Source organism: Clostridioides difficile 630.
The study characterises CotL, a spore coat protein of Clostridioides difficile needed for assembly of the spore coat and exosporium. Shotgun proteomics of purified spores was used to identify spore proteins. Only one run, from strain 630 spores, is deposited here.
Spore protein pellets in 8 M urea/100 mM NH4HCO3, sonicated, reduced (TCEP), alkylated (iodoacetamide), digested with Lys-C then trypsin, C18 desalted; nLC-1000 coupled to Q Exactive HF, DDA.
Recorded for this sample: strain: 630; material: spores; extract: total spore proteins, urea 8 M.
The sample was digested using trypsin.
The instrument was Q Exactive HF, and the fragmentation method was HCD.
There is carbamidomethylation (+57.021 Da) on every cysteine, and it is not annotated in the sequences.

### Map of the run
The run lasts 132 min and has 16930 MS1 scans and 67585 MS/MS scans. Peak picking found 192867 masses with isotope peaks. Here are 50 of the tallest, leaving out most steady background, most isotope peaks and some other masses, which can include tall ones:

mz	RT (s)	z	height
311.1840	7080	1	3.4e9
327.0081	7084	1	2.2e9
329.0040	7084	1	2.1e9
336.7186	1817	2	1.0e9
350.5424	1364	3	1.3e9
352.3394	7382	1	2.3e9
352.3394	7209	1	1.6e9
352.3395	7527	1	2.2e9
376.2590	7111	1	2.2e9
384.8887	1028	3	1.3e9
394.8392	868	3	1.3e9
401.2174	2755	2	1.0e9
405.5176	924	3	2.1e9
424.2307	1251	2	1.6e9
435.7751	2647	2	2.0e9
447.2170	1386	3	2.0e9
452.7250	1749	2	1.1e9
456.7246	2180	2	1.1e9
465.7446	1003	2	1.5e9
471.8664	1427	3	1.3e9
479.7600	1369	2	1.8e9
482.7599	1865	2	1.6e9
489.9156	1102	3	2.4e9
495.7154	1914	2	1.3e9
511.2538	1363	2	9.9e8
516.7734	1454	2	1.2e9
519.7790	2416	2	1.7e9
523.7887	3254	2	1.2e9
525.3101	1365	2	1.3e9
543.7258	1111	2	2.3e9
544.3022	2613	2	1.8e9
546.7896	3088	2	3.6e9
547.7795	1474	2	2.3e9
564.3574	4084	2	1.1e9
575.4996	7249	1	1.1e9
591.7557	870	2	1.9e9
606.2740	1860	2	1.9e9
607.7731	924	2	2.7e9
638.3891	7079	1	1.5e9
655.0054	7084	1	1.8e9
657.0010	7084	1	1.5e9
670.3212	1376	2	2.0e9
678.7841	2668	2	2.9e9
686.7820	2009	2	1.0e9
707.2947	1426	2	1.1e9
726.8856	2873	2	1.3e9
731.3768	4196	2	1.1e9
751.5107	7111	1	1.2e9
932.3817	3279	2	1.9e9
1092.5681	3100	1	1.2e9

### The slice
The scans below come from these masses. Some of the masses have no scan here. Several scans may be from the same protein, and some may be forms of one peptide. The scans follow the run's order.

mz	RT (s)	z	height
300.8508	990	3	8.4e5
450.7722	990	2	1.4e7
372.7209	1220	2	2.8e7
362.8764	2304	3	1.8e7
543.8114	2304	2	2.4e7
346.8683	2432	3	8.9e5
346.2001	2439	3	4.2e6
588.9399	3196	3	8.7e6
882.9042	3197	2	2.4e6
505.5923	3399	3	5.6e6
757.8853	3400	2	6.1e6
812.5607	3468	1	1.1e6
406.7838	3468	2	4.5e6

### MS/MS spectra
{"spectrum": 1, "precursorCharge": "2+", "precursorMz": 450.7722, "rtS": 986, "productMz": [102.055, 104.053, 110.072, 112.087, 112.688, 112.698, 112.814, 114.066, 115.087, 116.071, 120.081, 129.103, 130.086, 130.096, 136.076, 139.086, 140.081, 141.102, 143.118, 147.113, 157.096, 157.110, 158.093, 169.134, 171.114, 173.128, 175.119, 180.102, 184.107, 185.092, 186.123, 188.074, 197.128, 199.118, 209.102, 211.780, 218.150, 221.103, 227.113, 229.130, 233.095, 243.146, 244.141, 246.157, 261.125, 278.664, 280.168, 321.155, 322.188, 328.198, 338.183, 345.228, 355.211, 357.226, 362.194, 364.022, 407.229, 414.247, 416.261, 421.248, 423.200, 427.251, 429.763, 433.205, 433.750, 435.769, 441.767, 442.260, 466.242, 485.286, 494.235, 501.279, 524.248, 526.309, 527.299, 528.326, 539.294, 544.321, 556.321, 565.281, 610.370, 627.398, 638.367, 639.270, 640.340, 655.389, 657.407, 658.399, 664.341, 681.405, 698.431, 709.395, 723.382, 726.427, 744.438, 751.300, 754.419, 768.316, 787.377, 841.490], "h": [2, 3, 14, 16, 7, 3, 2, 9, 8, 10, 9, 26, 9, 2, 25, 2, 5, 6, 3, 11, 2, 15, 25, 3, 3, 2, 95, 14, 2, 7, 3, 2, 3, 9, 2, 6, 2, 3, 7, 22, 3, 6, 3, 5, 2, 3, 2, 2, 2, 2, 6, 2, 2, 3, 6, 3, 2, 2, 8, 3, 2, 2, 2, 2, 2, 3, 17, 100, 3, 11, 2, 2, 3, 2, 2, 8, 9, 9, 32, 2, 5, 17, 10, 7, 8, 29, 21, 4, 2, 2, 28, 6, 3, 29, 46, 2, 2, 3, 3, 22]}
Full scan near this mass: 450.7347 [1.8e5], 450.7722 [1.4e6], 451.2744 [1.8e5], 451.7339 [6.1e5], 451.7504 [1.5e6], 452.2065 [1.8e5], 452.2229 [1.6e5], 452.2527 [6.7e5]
Fragment matches:
* 175.119 = y1 +R
* 246.157 = y2 +A
* 345.228 = y3 +V
* 416.261 = y4 +A
* 544.321 = y5 +Q
* 657.407 = y6 +I
* 744.438 = y7 +S
* 244.141 = b2 +RS
* 357.226 = b3 +I
* 485.286 = b4 +Q
* 243.146 = b4²⁺
* 556.321 = b5 +A
* 278.664 = b5²⁺
* 655.389 = b6 +V
* 328.198 = b6²⁺
* 726.427 = b7 +A
* 157.110 = y1-H2O
* 158.093 = y1-NH3
* 229.130 = y2-NH3
* 527.299 = y5-NH3
* 227.113 = b2-NH3
* 539.294 = b5-NH3
* 638.367 = b6-NH3
* 709.395 = b7-NH3
* 528.326 = a5
* 627.398 = a6
* 698.431 = a7
* 441.767 = precursor-H2O²⁺
* 442.260 = precursor-NH3²⁺
* 143.118 = AV-CO internal
* 171.114 = AV internal
* 112.087 = R-NH3 immonium
Proposed peptide: RSIQAVAR 99%

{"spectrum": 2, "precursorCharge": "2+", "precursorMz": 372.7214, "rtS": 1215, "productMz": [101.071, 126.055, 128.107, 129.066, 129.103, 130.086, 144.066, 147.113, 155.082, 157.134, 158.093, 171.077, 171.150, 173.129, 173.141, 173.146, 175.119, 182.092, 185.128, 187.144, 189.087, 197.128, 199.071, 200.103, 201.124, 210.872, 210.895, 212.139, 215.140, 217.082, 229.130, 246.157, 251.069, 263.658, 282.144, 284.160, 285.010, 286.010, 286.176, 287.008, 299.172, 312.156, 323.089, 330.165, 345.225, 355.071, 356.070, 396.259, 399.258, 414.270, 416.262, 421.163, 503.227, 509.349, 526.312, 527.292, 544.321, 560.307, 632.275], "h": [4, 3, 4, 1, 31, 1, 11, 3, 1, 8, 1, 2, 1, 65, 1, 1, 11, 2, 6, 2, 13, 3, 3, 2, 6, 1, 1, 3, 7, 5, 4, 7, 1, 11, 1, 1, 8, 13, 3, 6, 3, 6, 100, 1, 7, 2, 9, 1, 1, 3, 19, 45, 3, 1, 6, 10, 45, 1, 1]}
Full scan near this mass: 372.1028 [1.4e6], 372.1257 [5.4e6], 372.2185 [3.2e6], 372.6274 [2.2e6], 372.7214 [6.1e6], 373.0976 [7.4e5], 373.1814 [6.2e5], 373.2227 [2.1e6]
Against scan 1, this peptide measures about 156.10 Da lighter. Recurring here: scan 1's y1, y2, y3, y4 and y5. Shifted by that mass: scan 1's b3 to 201.124 (b2 here).
Fragment matches:
* 175.119 = y1 +R
* 246.157 = y2 +A
* 345.225 = y3 +V
* 416.262 = y4 +A
* 544.321 = y5 +Q
* 201.124 = b2 +SI
* 158.093 = y1-NH3
* 229.130 = y2-NH3
* 527.292 = y5-NH3
* 312.156 = b3-NH3
* 173.129 = a2
* 299.172 = QAV internal
* 101.071 = Q immonium
Proposed peptide: SIQAVAR 99%

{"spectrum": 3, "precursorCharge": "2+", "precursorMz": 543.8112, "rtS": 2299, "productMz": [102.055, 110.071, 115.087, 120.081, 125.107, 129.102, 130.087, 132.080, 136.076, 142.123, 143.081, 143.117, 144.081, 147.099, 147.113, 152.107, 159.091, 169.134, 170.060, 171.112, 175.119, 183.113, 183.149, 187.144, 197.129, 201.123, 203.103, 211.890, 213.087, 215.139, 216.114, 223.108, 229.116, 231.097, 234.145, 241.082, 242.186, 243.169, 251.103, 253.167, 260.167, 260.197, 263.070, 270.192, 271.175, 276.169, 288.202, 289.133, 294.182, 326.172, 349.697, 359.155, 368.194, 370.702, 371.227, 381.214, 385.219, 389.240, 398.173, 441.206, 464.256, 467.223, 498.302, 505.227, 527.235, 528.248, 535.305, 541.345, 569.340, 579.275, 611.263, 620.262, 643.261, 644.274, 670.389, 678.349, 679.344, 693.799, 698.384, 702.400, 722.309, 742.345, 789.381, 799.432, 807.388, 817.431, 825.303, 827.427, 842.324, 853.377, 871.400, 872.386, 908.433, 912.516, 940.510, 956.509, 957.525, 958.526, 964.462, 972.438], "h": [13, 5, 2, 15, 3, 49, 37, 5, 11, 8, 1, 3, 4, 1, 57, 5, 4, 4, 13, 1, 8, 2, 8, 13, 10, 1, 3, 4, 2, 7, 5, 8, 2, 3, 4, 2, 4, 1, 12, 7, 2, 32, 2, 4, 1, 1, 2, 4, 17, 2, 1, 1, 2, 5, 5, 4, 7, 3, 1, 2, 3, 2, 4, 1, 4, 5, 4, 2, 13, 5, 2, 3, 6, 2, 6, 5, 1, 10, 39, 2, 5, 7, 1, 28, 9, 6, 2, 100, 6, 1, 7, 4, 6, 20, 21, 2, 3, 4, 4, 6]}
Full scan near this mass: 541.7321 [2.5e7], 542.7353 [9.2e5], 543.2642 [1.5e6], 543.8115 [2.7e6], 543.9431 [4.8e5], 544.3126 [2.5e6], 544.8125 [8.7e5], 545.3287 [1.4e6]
Fragment matches:
* 147.113 = y1 +K
* 260.197 = y2 +L
* 389.240 = y3 +E
* 702.400 = y6 +LAE
* 817.431 = y7 +D
* 270.192 = b2 +IR
* 385.219 = b3 +D
* 498.302 = b4 +L
* 569.340 = b5 +A
* 698.384 = b6 +E
* 349.697 = b6²⁺
* 827.427 = b7 +E
* 940.510 = b8 +L
* 129.102 = y1-H2O
* 130.087 = y1-NH3
* 242.186 = y2-H2O
* 243.169 = y2-NH3
* 371.227 = y3-H2O
* 956.509 = y8-NH3
* 253.167 = b2-NH3
* 368.194 = b3-NH3
* 276.169 = b5-H2O²⁺
* 541.345 = a5
* 670.389 = a6
* 799.432 = a7
* 912.516 = a8
* 201.123 = DL-CO internal
* 229.116 = DL internal
* 102.055 = E immonium
Proposed peptide: IRDLAEELK 99%

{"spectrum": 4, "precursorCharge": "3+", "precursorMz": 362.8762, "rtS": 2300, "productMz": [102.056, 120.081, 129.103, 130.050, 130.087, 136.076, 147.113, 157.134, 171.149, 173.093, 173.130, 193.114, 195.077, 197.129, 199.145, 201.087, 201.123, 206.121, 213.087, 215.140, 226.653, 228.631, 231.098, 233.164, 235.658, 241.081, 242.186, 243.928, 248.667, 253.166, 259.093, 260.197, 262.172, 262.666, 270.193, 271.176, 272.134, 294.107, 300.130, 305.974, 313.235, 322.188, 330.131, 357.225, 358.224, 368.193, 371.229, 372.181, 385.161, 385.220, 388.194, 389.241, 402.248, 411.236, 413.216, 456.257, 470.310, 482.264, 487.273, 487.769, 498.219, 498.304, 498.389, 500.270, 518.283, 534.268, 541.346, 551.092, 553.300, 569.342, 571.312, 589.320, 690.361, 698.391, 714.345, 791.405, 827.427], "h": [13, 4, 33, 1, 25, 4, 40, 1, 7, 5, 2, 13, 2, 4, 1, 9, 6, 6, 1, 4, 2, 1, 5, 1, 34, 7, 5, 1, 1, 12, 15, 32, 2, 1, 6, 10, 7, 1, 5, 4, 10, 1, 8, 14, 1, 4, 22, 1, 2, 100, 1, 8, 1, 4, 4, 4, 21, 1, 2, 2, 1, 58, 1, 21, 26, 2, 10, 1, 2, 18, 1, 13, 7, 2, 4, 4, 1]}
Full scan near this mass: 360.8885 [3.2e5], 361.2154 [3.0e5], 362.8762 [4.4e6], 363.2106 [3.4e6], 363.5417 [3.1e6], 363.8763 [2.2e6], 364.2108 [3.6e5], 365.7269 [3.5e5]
Same neutral mass as scan 3, in a different charge state and at about the same time. The peaks in common include that scan's b3, b4, b5, b6, b7, y1, y2 and y3.
Fragment matches:
* 147.113 = y1 +K
* 260.197 = y2 +L
* 389.241 = y3 +E
* 518.283 = y4 +E
* 589.320 = y5 +A
* 487.273 = y8²⁺ +RDL
* 270.193 = b2 +IR
* 385.220 = b3 +D
* 193.114 = b3²⁺
* 498.304 = b4 +L
* 569.342 = b5 +A
* 698.391 = b6 +E
* 827.427 = b7 +E
* 129.103 = y1-H2O
* 130.087 = y1-NH3
* 242.186 = y2-H2O
* 371.229 = y3-H2O
* 500.270 = y4-H2O
* 571.312 = y5-H2O
* 253.166 = b2-NH3
* 368.193 = b3-NH3
* 357.225 = a3
* 470.310 = a4
* 541.346 = a5
* 173.093 = AE-CO internal
* 201.087 = AE internal
* 231.098 = EE-CO internal
* 241.081 = EE-H2O internal
* 259.093 = EE internal
* 272.134 = RD internal
* 330.131 = AEE internal
* 456.257 = RDLA internal
* 102.056 = E immonium
Proposed peptide: IRDLAEELK 99%

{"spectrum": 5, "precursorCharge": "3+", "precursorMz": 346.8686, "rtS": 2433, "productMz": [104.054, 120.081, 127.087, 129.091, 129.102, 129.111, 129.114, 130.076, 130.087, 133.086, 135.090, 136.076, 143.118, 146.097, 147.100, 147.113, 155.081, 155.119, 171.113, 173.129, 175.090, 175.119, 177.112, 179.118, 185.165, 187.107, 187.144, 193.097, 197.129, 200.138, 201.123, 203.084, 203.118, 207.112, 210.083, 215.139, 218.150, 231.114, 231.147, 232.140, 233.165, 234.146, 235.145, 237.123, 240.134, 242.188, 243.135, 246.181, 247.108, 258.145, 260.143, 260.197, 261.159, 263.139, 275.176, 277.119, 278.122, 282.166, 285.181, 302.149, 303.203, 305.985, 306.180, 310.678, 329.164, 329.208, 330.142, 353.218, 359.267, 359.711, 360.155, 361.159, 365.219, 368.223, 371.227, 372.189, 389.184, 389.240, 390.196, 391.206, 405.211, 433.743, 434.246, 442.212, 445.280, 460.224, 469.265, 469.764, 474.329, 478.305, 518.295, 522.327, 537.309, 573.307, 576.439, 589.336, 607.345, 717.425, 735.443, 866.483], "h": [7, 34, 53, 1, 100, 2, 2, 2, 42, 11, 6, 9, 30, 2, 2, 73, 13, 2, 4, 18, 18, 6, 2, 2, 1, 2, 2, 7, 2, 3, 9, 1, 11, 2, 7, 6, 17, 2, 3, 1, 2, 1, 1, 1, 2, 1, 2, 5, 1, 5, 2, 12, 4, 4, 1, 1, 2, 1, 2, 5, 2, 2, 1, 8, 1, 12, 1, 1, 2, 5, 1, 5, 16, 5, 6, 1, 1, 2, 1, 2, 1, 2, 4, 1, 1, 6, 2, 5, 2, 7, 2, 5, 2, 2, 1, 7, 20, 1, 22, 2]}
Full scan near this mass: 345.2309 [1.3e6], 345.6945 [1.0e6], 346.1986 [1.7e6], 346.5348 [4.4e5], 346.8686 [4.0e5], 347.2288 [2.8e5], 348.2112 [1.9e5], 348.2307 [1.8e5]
Fragment matches:
* 147.113 = y1 +K
* 218.150 = y2 +A
* 365.219 = y3 +F
* 478.305 = y4 +I
* 607.345 = y5 +E
* 735.443 = y6 +K
* 368.223 = y6²⁺
* 866.483 = y7 +M
* 433.743 = y7²⁺
* 469.265 = y8²⁺ +A
* 171.113 = b2 +VA
* 302.149 = b3 +M
* 129.102 = y1-H2O
* 130.087 = y1-NH3
* 200.138 = y2-H2O
* 201.123 = y2-NH3
* 589.336 = y5-H2O
* 717.425 = y6-H2O
* 359.711 = y6-NH3²⁺
* 207.112 = b4-NH3²⁺
* 143.118 = a2
* 175.090 = AM-CO internal
* 203.084 = AM internal
* 215.139 = EI-CO internal
* 233.165 = IF-CO internal
* 240.134 = KE-H2O internal
* 243.135 = EI internal
* 258.145 = KE internal
* 260.143 = MK internal
* 261.159 = IF internal
* 353.218 = KEI-H2O internal
* 371.227 = KEI internal
* 389.184 = MKE internal
* 460.224 = AMKE internal
* 518.295 = KEIF internal
* 104.054 = M immonium
* 120.081 = F immonium
* 434.246 = y7²⁺ iso1
* 469.764 = y8²⁺ iso1
Proposed peptide: VAMKEIFAK at M+2 99%

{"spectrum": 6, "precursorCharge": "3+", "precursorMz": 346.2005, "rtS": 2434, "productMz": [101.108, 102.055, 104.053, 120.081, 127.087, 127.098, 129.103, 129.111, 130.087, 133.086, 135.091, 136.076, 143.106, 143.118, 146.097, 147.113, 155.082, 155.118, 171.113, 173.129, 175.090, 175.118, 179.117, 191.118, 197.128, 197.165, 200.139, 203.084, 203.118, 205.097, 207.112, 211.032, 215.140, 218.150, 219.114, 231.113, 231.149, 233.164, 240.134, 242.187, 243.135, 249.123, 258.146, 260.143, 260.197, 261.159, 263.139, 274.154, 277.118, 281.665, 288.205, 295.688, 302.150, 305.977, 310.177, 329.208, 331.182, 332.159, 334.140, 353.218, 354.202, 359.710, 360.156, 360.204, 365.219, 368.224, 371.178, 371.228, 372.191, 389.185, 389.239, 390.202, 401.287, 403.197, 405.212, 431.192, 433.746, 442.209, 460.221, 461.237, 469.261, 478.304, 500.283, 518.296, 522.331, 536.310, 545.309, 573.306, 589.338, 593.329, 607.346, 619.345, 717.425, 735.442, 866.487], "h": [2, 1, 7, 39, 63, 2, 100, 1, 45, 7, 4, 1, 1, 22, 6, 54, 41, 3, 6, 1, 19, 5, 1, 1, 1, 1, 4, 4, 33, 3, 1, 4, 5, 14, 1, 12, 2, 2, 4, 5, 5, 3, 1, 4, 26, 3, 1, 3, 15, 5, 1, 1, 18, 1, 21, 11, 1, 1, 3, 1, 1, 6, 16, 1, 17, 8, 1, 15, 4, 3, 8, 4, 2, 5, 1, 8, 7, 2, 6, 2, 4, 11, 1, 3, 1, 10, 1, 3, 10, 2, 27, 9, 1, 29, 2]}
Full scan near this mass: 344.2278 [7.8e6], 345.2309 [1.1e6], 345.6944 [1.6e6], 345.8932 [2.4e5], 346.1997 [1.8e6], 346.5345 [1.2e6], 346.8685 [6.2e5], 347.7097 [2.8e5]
Fragment matches:
* 147.113 = y1 +K
* 218.150 = y2 +A
* 365.219 = y3 +F
* 478.304 = y4 +I
* 607.346 = y5 +E
* 735.442 = y6 +K
* 368.224 = y6²⁺
* 866.487 = y7 +M
* 433.746 = y7²⁺
* 469.261 = y8²⁺ +A
* 171.113 = b2 +VA
* 302.150 = b3 +M
* 129.103 = y1-H2O
* 130.087 = y1-NH3
* 200.139 = y2-H2O
* 589.338 = y5-H2O
* 717.425 = y6-H2O
* 359.710 = y6-NH3²⁺
* 207.112 = b4-NH3²⁺
* 143.118 = a2
* 331.182 = AMK internal
* 353.218 = KEI-H2O internal
* 371.178 = MKE-H2O internal
* 371.228 = KEI internal
* 372.191 = EIF-H2O internal
* 389.185 = MKE internal
* 390.202 = EIF internal
* 460.221 = AMKE internal
* 461.237 = EIFA internal
* 518.296 = KEIF internal
* 101.108 = K immonium
* 102.055 = E immonium
* 104.053 = M immonium
* 120.081 = F immonium
Proposed peptide: VAMKEIFAK 99%

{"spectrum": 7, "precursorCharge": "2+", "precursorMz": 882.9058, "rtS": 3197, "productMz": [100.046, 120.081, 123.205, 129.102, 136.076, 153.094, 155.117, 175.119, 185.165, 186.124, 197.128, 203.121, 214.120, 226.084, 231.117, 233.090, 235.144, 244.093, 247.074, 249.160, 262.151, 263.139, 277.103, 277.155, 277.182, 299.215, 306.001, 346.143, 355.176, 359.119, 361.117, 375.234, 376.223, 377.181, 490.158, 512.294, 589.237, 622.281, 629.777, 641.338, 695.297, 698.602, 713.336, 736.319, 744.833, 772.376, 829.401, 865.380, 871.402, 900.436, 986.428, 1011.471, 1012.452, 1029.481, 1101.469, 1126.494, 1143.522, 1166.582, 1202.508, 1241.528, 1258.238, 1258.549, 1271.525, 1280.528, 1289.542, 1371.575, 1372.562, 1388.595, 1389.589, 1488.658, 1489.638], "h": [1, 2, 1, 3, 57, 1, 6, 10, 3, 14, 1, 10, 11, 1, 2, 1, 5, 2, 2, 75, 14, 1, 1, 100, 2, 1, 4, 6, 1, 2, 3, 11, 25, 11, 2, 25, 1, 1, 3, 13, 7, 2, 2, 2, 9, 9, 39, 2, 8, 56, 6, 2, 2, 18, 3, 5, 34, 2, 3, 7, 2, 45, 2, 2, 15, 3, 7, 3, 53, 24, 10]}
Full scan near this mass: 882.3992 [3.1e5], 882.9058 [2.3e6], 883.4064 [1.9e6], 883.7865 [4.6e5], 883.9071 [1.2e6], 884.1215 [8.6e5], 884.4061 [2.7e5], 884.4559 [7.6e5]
Fragment matches:
* 175.119 = y1 +R
* 262.151 = y2 +S
* 375.234 = y3 +L
* 512.294 = y4 +H
* 641.338 = y5 +E
* 772.376 = y6 +M
* 829.401 = y7 +G
* 900.436 = y8 +A
* 1029.481 = y9 +E
* 1143.522 = y10 +N
* 1258.549 = y11 +D
* 629.777 = y11²⁺
* 1389.589 = y12 +M
* 695.297 = y12²⁺
* 1488.658 = y13 +V
* 744.833 = y13²⁺
* 277.155 = b2 +YL
* 376.223 = b3 +V
* 865.380 = b7
* 1011.471 = y9-H2O
* 1012.452 = y9-NH3
* 1126.494 = y10-NH3
* 1241.528 = y11-NH3
* 1371.575 = y12-H2O
* 1372.562 = b12-H2O
* 249.160 = a2
* 203.121 = VM-CO internal
* 226.084 = NE-H2O internal
* 231.117 = VM internal
* 244.093 = NE internal
* 247.074 = MD internal
* 346.143 = VMD internal
* 359.119 = DNE internal
* 361.117 = MDN internal
* 490.158 = MDNE internal
* 136.076 = Y immonium
Proposed peptide: YLVMDNEAGMEHLSR 99%
Probably co-isolated: NVYVSTDDGTYGFNGR (2+), giving b2 214.120, b3 377.181, y6 713.336, y8 871.402, y9 986.428, y11 1202.508, y12 1289.542

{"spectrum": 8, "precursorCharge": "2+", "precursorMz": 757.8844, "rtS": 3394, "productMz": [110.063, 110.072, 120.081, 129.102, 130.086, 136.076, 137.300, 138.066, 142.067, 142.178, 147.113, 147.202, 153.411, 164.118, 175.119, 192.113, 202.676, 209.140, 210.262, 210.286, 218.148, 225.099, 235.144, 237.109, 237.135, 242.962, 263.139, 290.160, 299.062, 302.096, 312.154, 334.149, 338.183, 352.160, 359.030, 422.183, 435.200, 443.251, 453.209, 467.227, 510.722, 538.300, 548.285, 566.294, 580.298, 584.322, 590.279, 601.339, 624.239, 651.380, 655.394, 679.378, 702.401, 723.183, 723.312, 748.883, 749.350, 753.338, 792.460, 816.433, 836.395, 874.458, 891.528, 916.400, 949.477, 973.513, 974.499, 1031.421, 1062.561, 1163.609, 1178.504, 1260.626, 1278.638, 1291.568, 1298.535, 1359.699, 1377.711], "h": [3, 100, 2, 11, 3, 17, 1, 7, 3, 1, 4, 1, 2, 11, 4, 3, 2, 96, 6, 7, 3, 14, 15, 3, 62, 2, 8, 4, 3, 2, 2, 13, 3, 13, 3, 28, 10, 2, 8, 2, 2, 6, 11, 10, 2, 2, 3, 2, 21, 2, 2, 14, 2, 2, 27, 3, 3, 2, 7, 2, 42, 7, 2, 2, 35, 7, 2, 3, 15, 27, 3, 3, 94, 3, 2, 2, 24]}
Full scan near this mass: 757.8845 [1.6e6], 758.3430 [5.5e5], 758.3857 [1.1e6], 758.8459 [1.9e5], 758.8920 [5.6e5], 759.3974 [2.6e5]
Fragment matches:
* 175.119 = y1 +R
* 422.183 = y3 +CS
* 624.239 = y5 +SD
* 723.312 = y6 +V
* 836.395 = y7 +L
* 949.477 = y8 +L
* 1062.561 = y9 +L
* 1163.609 = y10 +T
* 1278.638 = y11 +D
* 1377.711 = y12 +V
* 237.135 = b2 +HV
* 352.160 = b3 +D
* 453.209 = b4 +T
* 566.294 = b5 +L
* 679.378 = b6 +L
* 792.460 = b7 +L
* 891.528 = b8 +V
* 1260.626 = y11-H2O
* 1359.699 = y12-H2O
* 334.149 = b3-H2O
* 435.200 = b4-H2O
* 548.285 = b5-H2O
* 209.140 = a2
* 538.300 = a5
* 651.380 = a6
* 748.883 = precursor-H2O²⁺
* 443.251 = DTLL internal
* 110.072 = H immonium
Proposed peptide: HVDTLLLVSDCSR 99%
Probably co-isolated: HSLFDYYGAEDAK (2+), giving y1 147.113, y2 218.148, b2 225.099, b3 338.183, y6 590.279, y7 753.338, y8 916.400, y10 1178.504, b11 1298.535

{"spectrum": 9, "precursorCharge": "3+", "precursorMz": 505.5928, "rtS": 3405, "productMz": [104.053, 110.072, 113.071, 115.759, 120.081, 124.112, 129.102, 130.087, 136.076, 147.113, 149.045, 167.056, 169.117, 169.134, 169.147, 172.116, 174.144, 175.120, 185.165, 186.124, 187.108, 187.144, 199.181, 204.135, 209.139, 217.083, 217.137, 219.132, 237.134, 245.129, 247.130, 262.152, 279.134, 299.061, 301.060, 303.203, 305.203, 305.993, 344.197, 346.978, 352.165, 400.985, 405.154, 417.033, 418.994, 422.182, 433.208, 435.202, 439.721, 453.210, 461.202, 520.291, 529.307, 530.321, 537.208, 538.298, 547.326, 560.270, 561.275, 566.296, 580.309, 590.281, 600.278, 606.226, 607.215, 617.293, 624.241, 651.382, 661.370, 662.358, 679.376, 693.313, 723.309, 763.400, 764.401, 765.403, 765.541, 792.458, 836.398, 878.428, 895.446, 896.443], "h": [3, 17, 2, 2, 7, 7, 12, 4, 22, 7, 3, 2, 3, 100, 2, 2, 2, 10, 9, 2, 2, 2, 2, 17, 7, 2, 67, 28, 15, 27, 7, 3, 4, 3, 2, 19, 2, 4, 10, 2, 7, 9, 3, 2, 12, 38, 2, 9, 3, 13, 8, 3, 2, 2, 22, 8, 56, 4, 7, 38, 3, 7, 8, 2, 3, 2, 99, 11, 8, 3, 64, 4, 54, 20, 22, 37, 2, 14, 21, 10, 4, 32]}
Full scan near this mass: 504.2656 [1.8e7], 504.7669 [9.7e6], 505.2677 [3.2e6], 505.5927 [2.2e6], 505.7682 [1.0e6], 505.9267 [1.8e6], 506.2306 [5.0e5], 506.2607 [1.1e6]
Same neutral mass as scan 8, at another charge and at about the same time. Shared peaks include that scan's b5, b6, b7, y1, y3, y5, y6 and y7.
Fragment matches:
* 175.120 = y1 +R
* 262.152 = y2 +S
* 422.182 = y3 +C
* 537.208 = y4 +D
* 624.241 = y5 +S
* 723.309 = y6 +V
* 836.398 = y7 +L
* 237.134 = b2 +HV
* 352.165 = b3 +D
* 453.210 = b4 +T
* 566.296 = b5 +L
* 679.376 = b6 +L
* 792.458 = b7 +L
* 405.154 = y3-NH3
* 606.226 = y5-H2O
* 607.215 = y5-NH3
* 435.202 = b4-H2O
* 661.370 = b6-H2O
* 538.298 = b10-H2O²⁺
* 209.139 = a2
* 651.382 = a6
* 187.108 = VS internal
* 217.083 = DT internal
* 110.072 = H immonium
Proposed peptide: HVDTLLLVSDCSR 99%

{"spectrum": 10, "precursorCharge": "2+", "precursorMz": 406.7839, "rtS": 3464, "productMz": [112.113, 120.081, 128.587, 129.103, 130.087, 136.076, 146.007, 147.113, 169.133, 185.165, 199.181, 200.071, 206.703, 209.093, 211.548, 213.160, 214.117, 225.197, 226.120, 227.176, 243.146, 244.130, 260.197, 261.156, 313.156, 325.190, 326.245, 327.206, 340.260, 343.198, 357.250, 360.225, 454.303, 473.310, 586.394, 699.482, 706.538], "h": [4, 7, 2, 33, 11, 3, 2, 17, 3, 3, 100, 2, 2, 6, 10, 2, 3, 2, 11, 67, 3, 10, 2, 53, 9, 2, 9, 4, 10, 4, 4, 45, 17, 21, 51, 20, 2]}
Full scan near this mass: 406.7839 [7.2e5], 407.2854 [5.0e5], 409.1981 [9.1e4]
Fragment matches:
* 147.113 = y1 +K
* 261.156 = y2 +N
* 360.225 = y3 +V
* 473.310 = y4 +I
* 586.394 = y5 +L
* 699.482 = y6 +L
* 227.176 = b2 +IL
* 340.260 = b3 +L
* 129.103 = y1-H2O
* 130.087 = y1-NH3
* 243.146 = y2-H2O
* 244.130 = y2-NH3
* 343.198 = y3-NH3
* 199.181 = a2
* 185.165 = IV-CO internal
* 213.160 = IV internal
* 214.117 = VN internal
* 326.245 = LIV internal
* 327.206 = IVN internal
Proposed peptide: ILLIVNK 98%

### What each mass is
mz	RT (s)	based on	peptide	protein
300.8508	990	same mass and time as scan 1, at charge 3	RSIQAVAR	Bifunctional carbon monoxide dehydrogenase/acetyl-CoA synthase,nickel-inserting subunit (Q189S2)
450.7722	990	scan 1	RSIQAVAR	Bifunctional carbon monoxide dehydrogenase/acetyl-CoA synthase,nickel-inserting subunit (Q189S2)
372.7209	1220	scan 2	SIQAVAR	Bifunctional carbon monoxide dehydrogenase/acetyl-CoA synthase,nickel-inserting subunit (Q189S2)
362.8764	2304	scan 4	IRDLAEELK	Bifunctional carbon monoxide dehydrogenase/acetyl-CoA synthase,nickel-inserting subunit (Q189S2)
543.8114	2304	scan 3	IRDLAEELK	Bifunctional carbon monoxide dehydrogenase/acetyl-CoA synthase,nickel-inserting subunit (Q189S2)
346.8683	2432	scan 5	VAMKEIFAK at M+2	Bifunctional carbon monoxide dehydrogenase/acetyl-CoA synthase,nickel-inserting subunit (Q189S2)
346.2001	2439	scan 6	VAMKEIFAK	Bifunctional carbon monoxide dehydrogenase/acetyl-CoA synthase,nickel-inserting subunit (Q189S2)
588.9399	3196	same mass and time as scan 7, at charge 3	YLVMDNEAGMEHLSR	Bifunctional carbon monoxide dehydrogenase/acetyl-CoA synthase,nickel-inserting subunit (Q189S2)
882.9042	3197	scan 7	YLVMDNEAGMEHLSR	Bifunctional carbon monoxide dehydrogenase/acetyl-CoA synthase,nickel-inserting subunit (Q189S2)
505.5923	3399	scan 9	HVDTLLLVSDCSR	Bifunctional carbon monoxide dehydrogenase/acetyl-CoA synthase,nickel-inserting subunit (Q189S2)
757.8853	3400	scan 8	HVDTLLLVSDCSR	Bifunctional carbon monoxide dehydrogenase/acetyl-CoA synthase,nickel-inserting subunit (Q189S2)
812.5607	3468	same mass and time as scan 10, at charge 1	ILLIVNK	Bifunctional carbon monoxide dehydrogenase/acetyl-CoA synthase,nickel-inserting subunit (Q189S2)
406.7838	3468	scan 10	ILLIVNK	Bifunctional carbon monoxide dehydrogenase/acetyl-CoA synthase,nickel-inserting subunit (Q189S2)

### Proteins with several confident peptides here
- Scans 1, 2, 3, 4, 5, 6, 7, 8, 9 and 10: 7 peptides of Bifunctional carbon monoxide dehydrogenase/acetyl-CoA synthase,nickel-inserting subunit (CD630_07240, Q189S2). These scans cover residues 132-146, 151-180, 186-192 and 244-252 of its 256 residues.